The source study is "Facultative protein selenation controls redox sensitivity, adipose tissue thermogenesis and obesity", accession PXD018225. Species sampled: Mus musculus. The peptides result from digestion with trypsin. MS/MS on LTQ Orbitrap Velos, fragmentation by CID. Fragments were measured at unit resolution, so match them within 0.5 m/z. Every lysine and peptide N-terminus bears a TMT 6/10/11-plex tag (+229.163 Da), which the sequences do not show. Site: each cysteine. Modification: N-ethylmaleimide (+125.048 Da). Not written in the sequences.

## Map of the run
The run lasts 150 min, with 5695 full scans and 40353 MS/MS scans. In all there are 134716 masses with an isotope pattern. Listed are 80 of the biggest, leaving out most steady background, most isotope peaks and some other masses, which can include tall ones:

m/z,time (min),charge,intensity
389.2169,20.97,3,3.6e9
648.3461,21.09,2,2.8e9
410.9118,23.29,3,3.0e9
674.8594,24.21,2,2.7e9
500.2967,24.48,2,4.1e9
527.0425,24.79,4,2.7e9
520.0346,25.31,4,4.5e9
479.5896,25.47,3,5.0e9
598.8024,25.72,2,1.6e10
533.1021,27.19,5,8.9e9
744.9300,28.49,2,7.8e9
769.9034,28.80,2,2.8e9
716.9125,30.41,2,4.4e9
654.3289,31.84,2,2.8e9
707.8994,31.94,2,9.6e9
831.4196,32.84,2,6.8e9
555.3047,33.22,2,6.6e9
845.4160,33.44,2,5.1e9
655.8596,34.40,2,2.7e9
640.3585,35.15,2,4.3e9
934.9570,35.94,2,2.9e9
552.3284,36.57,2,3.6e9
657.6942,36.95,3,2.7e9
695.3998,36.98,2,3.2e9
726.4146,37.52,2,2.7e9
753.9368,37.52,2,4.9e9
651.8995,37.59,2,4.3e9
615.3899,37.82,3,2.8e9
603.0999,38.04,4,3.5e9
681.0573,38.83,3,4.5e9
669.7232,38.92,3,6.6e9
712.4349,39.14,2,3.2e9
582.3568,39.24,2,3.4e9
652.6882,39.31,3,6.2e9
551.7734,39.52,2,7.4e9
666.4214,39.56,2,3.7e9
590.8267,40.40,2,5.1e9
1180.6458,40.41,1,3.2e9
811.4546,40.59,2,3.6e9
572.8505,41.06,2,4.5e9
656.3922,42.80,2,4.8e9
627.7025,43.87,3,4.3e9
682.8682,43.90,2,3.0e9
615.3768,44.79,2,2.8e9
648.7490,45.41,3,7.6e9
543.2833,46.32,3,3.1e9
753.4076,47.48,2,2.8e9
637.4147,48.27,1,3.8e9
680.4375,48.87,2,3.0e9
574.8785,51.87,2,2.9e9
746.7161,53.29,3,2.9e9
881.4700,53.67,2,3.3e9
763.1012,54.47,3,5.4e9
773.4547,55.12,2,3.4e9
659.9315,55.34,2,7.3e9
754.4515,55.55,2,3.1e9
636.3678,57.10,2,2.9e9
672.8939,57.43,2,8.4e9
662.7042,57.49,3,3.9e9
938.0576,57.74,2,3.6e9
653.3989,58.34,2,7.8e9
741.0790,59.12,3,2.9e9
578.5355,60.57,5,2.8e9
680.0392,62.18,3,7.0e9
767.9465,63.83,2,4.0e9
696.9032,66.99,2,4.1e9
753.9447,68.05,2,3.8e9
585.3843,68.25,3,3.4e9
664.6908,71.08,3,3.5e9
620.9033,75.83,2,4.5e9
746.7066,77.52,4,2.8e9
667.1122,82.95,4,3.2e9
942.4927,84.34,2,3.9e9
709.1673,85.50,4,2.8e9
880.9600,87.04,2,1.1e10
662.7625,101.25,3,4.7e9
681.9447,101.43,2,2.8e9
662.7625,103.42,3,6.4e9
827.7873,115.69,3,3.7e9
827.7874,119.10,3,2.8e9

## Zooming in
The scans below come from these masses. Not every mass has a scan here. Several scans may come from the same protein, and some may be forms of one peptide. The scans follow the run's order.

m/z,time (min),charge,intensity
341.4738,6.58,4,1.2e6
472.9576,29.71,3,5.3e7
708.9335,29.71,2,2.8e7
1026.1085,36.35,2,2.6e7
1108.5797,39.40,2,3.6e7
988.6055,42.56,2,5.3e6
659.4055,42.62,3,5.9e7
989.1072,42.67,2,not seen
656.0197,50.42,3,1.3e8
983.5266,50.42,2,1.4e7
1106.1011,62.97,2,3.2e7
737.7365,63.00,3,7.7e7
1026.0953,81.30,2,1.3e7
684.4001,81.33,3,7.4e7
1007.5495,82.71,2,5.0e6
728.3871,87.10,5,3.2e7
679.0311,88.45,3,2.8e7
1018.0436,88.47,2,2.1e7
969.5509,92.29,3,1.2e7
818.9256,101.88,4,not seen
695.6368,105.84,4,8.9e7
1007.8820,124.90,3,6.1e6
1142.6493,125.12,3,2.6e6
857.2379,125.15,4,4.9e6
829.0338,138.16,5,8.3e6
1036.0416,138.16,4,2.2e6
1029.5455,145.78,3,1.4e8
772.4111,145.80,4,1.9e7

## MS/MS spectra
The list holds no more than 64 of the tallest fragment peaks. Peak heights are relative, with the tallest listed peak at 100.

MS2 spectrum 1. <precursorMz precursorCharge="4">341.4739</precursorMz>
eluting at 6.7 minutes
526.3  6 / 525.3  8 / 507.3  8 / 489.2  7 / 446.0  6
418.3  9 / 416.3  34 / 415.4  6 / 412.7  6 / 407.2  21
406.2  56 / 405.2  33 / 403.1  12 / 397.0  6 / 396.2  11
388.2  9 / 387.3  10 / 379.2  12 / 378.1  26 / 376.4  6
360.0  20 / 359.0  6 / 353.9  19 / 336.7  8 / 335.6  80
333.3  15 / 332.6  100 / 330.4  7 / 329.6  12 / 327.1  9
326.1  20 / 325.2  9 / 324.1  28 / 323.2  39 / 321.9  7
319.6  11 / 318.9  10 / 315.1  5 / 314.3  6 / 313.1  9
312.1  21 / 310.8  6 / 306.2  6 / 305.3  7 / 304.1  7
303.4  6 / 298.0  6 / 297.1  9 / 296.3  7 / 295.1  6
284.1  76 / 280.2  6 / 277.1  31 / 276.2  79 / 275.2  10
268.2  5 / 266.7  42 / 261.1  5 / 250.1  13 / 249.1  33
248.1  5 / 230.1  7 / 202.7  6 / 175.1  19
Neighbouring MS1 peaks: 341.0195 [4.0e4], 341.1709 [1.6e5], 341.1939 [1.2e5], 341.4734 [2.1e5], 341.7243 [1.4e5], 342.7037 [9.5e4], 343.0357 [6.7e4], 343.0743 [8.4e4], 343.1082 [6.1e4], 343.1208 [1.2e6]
Fragment matches: -
Match: no reliable match

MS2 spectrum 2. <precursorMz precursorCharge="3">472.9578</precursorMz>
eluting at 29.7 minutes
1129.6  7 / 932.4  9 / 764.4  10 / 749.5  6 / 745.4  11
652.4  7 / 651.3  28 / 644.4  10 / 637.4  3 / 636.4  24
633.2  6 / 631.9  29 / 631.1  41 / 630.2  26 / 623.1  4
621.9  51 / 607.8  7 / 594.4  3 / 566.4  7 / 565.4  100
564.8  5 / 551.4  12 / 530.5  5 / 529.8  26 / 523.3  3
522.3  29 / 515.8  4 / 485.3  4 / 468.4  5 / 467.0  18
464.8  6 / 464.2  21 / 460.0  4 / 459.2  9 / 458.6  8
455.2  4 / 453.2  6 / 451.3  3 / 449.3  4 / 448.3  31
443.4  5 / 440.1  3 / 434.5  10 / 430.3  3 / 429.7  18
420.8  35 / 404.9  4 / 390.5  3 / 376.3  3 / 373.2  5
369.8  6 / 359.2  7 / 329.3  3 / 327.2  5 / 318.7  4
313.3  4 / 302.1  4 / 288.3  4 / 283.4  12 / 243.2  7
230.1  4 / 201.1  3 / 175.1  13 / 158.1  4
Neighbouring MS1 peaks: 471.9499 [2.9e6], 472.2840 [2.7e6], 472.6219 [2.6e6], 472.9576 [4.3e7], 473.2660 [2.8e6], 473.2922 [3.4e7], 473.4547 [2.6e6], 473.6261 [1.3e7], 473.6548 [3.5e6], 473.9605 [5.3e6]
Fragment matches: 158.1 y1-17; 175.1 y1; 243.2 b2(2+); 288.3 y2; 327.2 b4(2+); 329.3 b1; 359.2 y3; 448.3 b6(2+); 468.4 b2-17; 485.3 b2; 522.3 y4; 523.3 y4 M+1; 529.8 b7(2+); 565.4 b8(2+); 621.9 b9(2+); 636.4 b4-17; 637.4 b4-17 M+1; 651.3 y5; 652.4 y5 M+1; 749.5 b5-17; 764.4 y6; 932.4 y8; 1129.6 b8
Match: VRPAIEYALR
How sure: almost certain, 99%

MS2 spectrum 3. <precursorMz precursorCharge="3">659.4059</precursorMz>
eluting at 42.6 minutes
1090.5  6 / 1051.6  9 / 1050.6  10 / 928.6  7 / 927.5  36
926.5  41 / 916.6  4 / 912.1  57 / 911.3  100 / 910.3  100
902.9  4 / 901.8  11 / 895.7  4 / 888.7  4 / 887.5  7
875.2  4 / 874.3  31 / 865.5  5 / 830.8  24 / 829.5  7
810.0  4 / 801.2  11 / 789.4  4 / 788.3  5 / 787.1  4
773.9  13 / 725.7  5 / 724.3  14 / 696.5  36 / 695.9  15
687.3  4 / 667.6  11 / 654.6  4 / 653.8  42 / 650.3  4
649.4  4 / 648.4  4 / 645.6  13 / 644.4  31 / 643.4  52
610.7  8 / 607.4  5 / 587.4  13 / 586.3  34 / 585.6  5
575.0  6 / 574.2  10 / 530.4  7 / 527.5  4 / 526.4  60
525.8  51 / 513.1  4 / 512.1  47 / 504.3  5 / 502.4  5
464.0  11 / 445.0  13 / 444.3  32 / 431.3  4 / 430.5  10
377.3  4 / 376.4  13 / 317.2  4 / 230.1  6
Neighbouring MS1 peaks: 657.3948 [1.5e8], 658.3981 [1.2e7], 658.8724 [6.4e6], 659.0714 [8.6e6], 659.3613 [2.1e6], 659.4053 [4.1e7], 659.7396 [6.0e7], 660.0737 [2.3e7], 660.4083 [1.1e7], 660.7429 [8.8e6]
Fragment matches: 317.2 b1; 376.4 y1; 377.3 y1 M+1; 431.3 b2; 444.3 b4(2+); 464.0 y6(2+); 502.4 a3; 525.8 b5(2+); 530.4 b3; 574.2 b6(2+); 586.3 y3; 587.4 y3 M+1; 643.4 y4; 653.8 precursor-18(3+); 667.6 b7(2+); 695.9 b8(2+); 724.3 y8(2+); 773.9 y9(2+); 801.2 b10(2+); 829.5 y5; 830.8 y10(2+); 887.5 b4; 888.7 b4 M+1; 926.5 y6; 1050.6 b5
Match: SNVKYPWGPLK
How sure: almost certain, 99%

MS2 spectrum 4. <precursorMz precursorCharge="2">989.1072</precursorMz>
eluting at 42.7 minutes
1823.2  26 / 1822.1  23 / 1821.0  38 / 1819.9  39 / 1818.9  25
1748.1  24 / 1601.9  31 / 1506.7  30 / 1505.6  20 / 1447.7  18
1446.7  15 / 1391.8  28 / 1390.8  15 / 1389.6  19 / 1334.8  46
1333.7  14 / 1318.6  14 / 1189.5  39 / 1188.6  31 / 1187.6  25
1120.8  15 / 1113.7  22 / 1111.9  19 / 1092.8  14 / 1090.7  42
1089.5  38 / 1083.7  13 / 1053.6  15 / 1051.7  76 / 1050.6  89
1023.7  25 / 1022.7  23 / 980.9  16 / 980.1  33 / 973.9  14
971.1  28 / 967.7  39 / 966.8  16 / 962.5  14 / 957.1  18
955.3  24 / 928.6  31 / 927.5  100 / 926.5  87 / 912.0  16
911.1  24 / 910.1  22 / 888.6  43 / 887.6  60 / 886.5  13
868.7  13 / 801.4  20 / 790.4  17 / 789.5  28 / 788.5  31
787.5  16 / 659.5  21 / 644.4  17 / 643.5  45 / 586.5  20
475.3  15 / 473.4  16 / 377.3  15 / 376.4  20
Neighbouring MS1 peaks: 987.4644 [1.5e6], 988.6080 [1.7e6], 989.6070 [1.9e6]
Fragment matches: 376.4 y1; 586.5 y3; 643.5 y4; 644.4 y4 M+1; 887.6 b4; 888.6 b4 M+1; 926.5 y6; 980.1 precursor-18(2+); 1022.7 a5; 1050.6 b5; 1089.5 y7; 1333.7 b7
Match: SNVKYPWGPLK at M+1
How sure: almost certain, 99%

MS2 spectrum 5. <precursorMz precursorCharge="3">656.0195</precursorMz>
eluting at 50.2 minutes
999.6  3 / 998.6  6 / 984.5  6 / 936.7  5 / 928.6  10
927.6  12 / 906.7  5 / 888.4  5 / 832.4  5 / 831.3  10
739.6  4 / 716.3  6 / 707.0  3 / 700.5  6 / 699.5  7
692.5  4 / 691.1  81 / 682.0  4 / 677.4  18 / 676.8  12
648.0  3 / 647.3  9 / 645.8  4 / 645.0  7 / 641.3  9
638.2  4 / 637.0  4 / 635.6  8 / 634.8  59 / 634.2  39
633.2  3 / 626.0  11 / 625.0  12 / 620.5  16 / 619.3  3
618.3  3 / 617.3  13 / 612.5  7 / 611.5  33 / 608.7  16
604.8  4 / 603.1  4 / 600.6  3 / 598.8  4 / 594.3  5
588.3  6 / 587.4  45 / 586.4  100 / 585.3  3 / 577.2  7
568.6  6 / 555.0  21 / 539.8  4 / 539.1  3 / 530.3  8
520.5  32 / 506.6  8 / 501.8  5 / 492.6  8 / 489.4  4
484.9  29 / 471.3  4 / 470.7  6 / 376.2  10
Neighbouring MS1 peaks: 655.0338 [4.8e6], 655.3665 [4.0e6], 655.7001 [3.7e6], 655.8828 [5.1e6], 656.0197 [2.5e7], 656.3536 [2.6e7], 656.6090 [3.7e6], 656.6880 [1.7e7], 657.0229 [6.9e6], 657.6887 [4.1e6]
Fragment matches: 376.2 y1; 471.3 y2-18; 484.9 b6(2+); 489.4 y2; 520.5 b7(2+); 586.4 y3; 617.3 y8-17(2+) or y8-18(2+); 634.2 b8(2+); 691.1 b9(2+); 699.5 y4; 716.3 b4; 831.3 b5; 832.4 b5 M+1; 927.6 y5; 998.6 y6; 999.6 y6 M+1
Match: DLEEDHACIPIK
How sure: almost certain, 99%

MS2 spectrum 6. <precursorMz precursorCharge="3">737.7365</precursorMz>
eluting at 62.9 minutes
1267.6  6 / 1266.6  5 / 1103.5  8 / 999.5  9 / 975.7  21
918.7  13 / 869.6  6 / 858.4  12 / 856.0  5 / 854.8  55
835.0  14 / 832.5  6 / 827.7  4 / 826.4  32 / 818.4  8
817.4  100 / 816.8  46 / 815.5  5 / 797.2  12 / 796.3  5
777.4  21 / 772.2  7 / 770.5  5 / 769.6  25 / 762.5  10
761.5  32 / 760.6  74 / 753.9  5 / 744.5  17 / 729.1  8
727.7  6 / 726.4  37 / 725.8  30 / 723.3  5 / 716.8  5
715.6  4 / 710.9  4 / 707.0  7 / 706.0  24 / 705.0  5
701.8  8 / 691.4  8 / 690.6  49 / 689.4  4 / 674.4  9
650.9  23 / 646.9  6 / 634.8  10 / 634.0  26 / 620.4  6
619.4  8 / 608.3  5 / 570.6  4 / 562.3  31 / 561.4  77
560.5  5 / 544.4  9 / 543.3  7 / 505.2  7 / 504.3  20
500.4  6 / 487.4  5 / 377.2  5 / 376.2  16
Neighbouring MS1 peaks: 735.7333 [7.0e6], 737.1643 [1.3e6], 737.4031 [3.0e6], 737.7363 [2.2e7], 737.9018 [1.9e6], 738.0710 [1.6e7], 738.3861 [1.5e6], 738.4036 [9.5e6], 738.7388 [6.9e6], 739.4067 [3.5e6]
Fragment matches: 376.2 y1; 377.2 y1 M+1; 504.3 y2; 505.2 y2 M+1; 544.4 y3-17; 561.4 y3; 562.3 y3 M+1; 634.0 b9(2+); 674.4 y4; 690.6 b10(2+); 725.8 b11(2+); 744.5 y5-17; 760.6 b12-18(2+); 769.6 b12(2+) or y12-18(2+); 815.5 y6-17; 816.8 b13-18(2+); 826.4 b13(2+); 832.5 y6; 854.8 b14(2+); 918.7 b15(2+); 1103.5 b8; 1266.6 b9
Match: NLQADNSMYLASLGQK
How sure: almost certain, 99%

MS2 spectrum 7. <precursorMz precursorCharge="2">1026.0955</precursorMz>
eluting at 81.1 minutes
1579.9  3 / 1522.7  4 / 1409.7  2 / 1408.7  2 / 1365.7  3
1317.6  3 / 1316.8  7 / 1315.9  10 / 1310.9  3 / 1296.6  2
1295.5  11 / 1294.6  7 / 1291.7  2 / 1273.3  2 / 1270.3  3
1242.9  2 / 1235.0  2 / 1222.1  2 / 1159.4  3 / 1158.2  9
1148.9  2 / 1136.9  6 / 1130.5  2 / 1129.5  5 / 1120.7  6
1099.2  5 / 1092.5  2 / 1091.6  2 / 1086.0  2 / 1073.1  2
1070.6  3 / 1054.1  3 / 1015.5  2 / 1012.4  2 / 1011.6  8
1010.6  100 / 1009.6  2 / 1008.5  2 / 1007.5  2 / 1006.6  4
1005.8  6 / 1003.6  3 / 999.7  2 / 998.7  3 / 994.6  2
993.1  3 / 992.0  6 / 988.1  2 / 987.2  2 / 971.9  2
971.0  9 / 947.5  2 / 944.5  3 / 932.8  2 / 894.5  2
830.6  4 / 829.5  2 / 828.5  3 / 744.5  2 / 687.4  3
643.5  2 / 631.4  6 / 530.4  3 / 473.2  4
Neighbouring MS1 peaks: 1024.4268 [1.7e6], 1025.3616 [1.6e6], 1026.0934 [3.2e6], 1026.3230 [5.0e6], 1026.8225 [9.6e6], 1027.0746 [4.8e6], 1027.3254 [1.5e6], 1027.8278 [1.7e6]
Fragment matches: 530.4 y3; 687.4 b4; 1295.5 b9; 1296.6 b9 M+1; 1408.7 b10
Match: NEVDMQVLHLLGPK
How sure: highly likely, 90%

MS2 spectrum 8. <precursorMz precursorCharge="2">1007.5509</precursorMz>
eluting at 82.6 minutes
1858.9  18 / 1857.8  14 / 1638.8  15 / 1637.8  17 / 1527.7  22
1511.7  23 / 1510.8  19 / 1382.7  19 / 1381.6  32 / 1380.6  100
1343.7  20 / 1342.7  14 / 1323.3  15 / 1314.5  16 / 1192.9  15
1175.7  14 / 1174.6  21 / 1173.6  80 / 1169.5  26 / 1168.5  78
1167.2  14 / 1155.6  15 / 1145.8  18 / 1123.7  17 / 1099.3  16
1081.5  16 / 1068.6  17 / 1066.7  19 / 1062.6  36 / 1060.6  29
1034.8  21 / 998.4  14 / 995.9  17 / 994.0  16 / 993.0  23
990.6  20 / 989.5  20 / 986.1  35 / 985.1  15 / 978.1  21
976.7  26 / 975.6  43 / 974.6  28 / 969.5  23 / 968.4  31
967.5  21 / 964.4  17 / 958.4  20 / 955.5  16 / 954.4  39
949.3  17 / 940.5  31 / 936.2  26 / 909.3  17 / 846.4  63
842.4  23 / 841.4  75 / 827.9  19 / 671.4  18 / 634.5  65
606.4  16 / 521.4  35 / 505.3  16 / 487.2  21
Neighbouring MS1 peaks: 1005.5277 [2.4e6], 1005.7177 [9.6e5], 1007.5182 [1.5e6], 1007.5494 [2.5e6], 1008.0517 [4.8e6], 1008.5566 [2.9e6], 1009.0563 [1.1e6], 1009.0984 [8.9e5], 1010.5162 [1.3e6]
Fragment matches: 487.2 y4; 521.4 b3; 606.4 a4; 634.5 b4; 841.4 y7; 842.4 y7 M+1; 846.4 b6; 954.4 y8; 955.5 y8 M+1; 998.4 precursor-18(2+); 1060.6 b8; 1155.6 b9-18; 1168.5 y10; 1169.5 y10 M+1; 1173.6 b9; 1174.6 b9 M+1; 1380.6 y12; 1381.6 y12 M+1; 1510.8 b12-17; 1527.7 b12; 1637.8 y15; 1638.8 y15 M+1
Match: FSGLPDTLLPQEPSQR
How sure: highly likely, 90%

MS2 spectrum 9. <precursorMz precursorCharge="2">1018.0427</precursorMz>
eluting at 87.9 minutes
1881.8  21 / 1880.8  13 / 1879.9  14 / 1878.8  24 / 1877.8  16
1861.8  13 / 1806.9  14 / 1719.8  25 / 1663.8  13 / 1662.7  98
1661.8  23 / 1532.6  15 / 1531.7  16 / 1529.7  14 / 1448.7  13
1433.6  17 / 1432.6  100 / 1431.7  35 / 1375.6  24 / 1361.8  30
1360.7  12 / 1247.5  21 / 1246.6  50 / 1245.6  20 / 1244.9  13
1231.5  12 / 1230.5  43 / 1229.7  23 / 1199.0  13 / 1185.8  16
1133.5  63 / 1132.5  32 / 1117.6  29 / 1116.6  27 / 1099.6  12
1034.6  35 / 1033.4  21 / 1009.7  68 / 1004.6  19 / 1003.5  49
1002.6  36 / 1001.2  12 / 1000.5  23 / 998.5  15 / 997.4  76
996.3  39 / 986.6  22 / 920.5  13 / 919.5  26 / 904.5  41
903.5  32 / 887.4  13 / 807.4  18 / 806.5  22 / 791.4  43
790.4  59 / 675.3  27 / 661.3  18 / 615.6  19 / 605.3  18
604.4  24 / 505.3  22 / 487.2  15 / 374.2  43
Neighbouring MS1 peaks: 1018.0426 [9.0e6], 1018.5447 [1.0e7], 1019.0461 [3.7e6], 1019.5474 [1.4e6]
Fragment matches: 374.2 y3; 487.2 b3-18; 505.3 b3; 604.4 b4; 661.3 b5; 675.3 y6; 790.4 b6; 806.5 y7; 903.5 b7; 919.5 y8; 920.5 y8 M+1; 1002.6 b8; 1033.4 y9; 1099.6 b9-17; 1116.6 b9; 1132.5 y10; 1229.7 b10; 1245.6 y11; 1360.7 b11; 1431.7 y13; 1661.8 b14
Match: SSTVGEIVNLMSVDAQR
How sure: almost certain, 99%

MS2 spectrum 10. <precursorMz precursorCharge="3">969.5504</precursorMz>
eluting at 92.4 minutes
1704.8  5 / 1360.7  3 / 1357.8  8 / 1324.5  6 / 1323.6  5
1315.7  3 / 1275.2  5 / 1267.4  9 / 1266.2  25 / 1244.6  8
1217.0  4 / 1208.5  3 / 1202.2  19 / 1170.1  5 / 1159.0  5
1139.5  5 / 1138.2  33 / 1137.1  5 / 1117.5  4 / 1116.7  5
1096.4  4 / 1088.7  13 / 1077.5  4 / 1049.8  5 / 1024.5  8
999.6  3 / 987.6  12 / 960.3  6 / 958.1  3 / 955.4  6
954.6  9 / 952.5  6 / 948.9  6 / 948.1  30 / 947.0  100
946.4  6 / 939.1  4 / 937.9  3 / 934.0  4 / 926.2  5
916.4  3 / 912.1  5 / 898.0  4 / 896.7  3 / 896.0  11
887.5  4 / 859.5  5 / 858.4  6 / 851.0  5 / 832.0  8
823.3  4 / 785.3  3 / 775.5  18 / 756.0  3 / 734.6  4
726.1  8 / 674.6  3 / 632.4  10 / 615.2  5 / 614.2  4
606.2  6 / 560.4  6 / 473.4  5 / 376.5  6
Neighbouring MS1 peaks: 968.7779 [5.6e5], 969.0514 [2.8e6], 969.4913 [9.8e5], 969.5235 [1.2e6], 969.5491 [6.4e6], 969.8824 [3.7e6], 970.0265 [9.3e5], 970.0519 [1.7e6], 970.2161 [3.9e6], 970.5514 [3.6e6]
Fragment matches: 376.5 y1; 632.4 y3; 726.1 b11(2+); 775.5 b12(2+); 832.0 b13(2+); 896.0 b14(2+); 947.0 y14-18(2+) or y14-17(2+); 987.6 y6; 1024.5 b16(2+); 1088.7 b17(2+); 1116.7 y7; 1138.2 b18(2+); 1202.2 b19(2+); 1244.6 y8; 1266.2 b20(2+); 1357.8 y9
Match: AEMLDHAVLLQVIQEQQVQQK
How sure: almost certain, 99%

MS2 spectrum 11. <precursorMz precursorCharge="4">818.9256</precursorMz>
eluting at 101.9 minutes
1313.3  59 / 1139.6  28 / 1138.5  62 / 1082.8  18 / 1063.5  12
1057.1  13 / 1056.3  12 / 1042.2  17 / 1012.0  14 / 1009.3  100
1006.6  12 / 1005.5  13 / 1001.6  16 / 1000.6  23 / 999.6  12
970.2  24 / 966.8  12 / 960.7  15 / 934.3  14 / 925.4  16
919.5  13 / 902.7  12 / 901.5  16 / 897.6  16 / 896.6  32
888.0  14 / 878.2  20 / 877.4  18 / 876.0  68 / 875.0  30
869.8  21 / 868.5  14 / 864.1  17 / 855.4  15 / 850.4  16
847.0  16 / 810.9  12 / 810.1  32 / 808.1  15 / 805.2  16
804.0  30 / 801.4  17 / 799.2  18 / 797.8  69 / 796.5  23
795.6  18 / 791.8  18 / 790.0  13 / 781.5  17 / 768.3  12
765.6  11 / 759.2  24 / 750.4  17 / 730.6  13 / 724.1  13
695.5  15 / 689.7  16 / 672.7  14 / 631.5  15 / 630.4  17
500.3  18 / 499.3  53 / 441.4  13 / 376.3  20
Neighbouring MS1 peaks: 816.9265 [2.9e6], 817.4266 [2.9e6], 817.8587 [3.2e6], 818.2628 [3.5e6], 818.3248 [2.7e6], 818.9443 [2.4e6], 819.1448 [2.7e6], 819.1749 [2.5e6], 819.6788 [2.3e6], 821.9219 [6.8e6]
Fragment matches: -
Match: unidentified

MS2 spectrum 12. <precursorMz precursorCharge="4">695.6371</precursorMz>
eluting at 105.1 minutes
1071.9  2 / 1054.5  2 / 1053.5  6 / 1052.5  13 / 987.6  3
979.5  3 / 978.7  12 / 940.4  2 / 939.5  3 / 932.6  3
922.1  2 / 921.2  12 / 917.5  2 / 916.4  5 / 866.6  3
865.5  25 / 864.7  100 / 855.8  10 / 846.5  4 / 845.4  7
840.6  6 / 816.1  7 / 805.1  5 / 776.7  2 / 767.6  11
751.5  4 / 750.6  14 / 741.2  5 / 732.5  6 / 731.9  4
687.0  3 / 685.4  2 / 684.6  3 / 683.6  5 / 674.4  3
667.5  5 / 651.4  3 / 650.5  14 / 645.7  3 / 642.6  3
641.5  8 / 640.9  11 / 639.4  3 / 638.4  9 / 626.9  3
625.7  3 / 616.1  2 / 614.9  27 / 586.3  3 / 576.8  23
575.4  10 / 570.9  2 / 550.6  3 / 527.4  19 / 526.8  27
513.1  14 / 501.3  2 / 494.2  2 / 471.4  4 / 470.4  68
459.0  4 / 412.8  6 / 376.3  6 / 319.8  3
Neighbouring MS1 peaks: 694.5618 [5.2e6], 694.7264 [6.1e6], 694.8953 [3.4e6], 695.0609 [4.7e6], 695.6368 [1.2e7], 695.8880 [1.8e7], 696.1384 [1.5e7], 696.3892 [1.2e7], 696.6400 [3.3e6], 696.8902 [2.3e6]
Fragment matches: 376.3 y1; 470.4 b6(2+); 501.3 b3; 513.1 y2; 526.8 b7(2+); 575.4 b8(2+); 576.8 y15(3+); 614.9 y10(2+); 638.4 b4; 639.4 b4 M+1; 640.9 b9(2+); 650.5 y11(2+); 750.6 y13(2+); 767.6 b12-18(2+); 816.1 y14(2+); 845.4 y5; 846.5 y5 M+1; 864.7 y15(2+); 916.4 y6; 917.5 y6 M+1; 921.2 y16(2+); 932.6 b16(2+); 939.5 b6; 940.4 b6 M+1; 978.7 y17(2+); 987.6 y7; 1052.5 b7; 1053.5 b7 M+1
Match: LASHWDLPMLSAGALAAGFQHK
How sure: almost certain, 99%

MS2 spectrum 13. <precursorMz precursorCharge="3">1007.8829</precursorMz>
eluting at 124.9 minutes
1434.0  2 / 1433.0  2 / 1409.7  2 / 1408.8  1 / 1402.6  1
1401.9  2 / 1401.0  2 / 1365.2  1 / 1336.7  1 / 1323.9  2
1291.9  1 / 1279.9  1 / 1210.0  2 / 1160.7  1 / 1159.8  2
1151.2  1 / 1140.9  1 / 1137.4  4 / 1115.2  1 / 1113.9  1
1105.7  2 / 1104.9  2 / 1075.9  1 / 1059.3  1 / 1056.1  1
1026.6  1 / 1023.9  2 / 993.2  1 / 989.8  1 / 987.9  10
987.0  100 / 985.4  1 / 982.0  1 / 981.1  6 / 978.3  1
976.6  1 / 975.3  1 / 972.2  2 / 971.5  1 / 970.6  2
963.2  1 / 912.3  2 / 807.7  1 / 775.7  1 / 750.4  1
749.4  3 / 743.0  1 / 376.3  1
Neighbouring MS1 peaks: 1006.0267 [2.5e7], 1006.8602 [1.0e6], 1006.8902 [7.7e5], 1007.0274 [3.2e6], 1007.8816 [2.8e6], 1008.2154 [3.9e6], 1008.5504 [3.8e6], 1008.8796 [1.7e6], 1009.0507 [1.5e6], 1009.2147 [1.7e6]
Fragment matches: 749.4 y4; 750.4 y4 M+1; 1137.4 b18(2+)
Match: GLGM(+15.99)TLSYLFREPATINYPFEK
How sure: highly likely, 90%

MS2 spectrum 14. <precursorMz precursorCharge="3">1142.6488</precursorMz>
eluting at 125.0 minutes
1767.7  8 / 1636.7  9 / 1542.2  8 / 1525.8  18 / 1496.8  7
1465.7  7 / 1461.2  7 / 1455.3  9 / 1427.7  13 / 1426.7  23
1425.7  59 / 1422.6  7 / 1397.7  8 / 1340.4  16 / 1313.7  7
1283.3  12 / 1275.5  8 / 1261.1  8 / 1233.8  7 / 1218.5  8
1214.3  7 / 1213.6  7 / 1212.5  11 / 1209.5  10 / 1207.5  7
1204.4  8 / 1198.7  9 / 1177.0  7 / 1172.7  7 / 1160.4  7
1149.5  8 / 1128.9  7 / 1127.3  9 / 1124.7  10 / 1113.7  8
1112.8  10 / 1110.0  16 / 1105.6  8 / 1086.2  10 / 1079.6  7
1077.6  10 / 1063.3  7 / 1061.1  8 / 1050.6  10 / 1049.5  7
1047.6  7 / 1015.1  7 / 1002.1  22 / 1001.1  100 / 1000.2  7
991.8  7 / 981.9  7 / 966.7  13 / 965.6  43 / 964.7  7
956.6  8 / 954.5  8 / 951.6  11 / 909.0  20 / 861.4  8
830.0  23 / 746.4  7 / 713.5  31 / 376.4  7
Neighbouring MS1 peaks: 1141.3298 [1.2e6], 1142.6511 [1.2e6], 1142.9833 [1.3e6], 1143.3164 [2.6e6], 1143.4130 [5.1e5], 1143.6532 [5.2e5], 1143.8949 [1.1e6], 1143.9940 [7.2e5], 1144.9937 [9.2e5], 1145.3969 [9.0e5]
Fragment matches: 376.4 y1; 713.5 y11(2+); 746.4 y5; 830.0 b11(2+); 861.4 y6; 909.0 b13(2+); 956.6 b14-18(2+); 965.6 b14(2+); 1001.1 b15(2+); 1047.6 y7; 1049.5 b16(2+); 1124.7 b18-18(2+); 1283.3 b20(2+); 1313.7 y21(2+); 1397.7 b22(2+); 1425.7 y11; 1426.7 y11 M+1; 1496.8 y12; 1525.8 b25(2+) or b10-18; 1542.2 y25(2+)
Match: INELTGIKESDTGLAPPALWDLAADK
How sure: almost certain, 99%

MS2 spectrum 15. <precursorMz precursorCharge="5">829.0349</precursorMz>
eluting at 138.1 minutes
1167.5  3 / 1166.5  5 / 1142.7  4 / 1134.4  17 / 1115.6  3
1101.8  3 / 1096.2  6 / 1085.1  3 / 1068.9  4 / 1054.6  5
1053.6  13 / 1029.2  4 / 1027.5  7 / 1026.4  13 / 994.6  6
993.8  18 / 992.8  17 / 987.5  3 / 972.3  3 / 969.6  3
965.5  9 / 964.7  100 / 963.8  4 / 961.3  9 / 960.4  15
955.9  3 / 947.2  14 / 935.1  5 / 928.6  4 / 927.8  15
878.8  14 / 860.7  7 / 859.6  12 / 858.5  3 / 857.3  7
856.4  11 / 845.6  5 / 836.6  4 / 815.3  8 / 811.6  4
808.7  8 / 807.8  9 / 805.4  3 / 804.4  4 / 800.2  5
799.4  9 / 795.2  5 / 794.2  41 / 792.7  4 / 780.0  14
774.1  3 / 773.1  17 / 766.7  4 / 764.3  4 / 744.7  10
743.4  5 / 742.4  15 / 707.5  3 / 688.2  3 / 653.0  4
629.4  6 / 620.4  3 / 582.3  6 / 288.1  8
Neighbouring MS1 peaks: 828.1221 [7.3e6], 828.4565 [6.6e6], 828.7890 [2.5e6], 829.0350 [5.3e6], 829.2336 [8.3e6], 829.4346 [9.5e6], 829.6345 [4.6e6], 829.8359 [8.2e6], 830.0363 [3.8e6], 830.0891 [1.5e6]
Fragment matches: 288.1 y2; 582.3 y10(2+); 629.4 b4; 742.4 b5; 743.4 b5 M+1; 799.4 y6; 800.2 y6 M+1; 804.4 y14(2+); 807.8 b19(3+); 856.4 y7; 857.3 y7 M+1; 859.6 b13(2+); 878.8 b21(3+); 927.8 b22(3+); 947.2 y24(3+); 964.7 b15(2+); 969.6 y8; 993.8 b24(3+); 1026.4 y9; 1027.5 y9 M+1; 1053.6 b8; 1054.6 b8 M+1; 1085.1 b17(2+); 1142.7 b18(2+)
Match: GVENIPVDIHCGEPLQIDHLVFVVHGIGPACDLR
How sure: almost certain, 99%

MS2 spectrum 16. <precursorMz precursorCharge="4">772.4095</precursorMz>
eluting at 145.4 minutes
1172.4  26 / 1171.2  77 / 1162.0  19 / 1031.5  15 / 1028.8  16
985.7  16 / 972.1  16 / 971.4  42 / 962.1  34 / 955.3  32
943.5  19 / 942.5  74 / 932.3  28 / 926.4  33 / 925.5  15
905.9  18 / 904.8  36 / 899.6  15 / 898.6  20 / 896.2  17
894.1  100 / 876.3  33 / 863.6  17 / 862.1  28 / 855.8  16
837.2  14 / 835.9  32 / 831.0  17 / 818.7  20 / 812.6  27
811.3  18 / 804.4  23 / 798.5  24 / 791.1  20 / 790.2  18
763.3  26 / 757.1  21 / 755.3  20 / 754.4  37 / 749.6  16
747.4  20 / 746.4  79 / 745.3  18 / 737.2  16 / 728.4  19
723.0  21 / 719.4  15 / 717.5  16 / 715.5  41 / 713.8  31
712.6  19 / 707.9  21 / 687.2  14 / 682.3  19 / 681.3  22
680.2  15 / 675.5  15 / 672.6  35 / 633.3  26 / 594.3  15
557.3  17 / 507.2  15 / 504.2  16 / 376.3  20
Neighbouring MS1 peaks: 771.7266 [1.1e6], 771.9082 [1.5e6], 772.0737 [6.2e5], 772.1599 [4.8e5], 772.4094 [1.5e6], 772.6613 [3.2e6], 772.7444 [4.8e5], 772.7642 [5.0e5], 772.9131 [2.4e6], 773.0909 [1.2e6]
Fragment matches: 504.2 y4; 633.3 y5; 675.5 b5; 713.8 b13-18(2+); 723.0 b13(2+); 728.4 b6-18 or y6-18; 746.4 y6 or b6; 835.9 b15(2+); 932.3 y8; 955.3 b17-18(2+); 1028.8 b18(2+); 1031.5 y9; 1171.2 y21(2+) or b21(2+)
Match: SVTASAPGSENLTLIQQEVDALEELSR
How sure: highly likely, 90%

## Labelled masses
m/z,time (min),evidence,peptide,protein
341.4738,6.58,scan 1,no label,-
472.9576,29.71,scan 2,VRPAIEYALR,Npr3
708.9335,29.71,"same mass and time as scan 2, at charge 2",VRPAIEYALR,Npr3
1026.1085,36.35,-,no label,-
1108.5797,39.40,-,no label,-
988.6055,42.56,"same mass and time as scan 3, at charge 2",SNVKYPWGPLK,Npr3
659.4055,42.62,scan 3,SNVKYPWGPLK,Npr3
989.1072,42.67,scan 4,SNVKYPWGPLK at M+1,Npr3
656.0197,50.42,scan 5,DLEEDHACIPIK,Eef2
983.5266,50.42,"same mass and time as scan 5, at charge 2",DLEEDHACIPIK,Eef2
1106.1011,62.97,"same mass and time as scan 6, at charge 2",NLQADNSMYLASLGQK,Gcc2
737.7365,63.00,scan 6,NLQADNSMYLASLGQK,Gcc2
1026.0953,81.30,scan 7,NEVDMQVLHLLGPK,Qars1
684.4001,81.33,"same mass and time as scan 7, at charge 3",NEVDMQVLHLLGPK,Qars1
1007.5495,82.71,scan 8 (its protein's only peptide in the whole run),FSGLPDTLLPQEPSQR,C1qtnf12 (rests on one peptide)
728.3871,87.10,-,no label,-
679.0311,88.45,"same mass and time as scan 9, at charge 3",SSTVGEIVNLMSVDAQR,Abcc1
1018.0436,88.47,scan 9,SSTVGEIVNLMSVDAQR,Abcc1
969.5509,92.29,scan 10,AEMLDHAVLLQVIQEQQVQQK,Slc38a10
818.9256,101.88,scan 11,no label,-
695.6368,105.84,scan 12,LASHWDLPMLSAGALAAGFQHK,Npr3
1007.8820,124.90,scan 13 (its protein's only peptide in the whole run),GLGM(+15.99)TLSYLFREPATINYPFEK,Ndufs8 (rests on one peptide)
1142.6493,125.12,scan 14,INELTGIKESDTGLAPPALWDLAADK,Psmc2
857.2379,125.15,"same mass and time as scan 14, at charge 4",INELTGIKESDTGLAPPALWDLAADK,Psmc2
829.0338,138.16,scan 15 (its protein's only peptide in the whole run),GVENIPVDIHCGEPLQIDHLVFVVHGIGPACDLR,Ddhd2 (rests on one peptide)
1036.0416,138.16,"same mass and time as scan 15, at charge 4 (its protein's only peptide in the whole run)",GVENIPVDIHCGEPLQIDHLVFVVHGIGPACDLR,Ddhd2 (rests on one peptide)
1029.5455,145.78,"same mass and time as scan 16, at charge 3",SVTASAPGSENLTLIQQEVDALEELSR,Gpr89
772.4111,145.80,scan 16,SVTASAPGSENLTLIQQEVDALEELSR,Gpr89

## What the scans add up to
- Scans 2, 3, 4 and 12: 3 peptides of Atrial natriuretic peptide receptor 3 (Npr3, P70180). These scans cover residues 67-76, 141-162 and 441-451 of its 536 residues.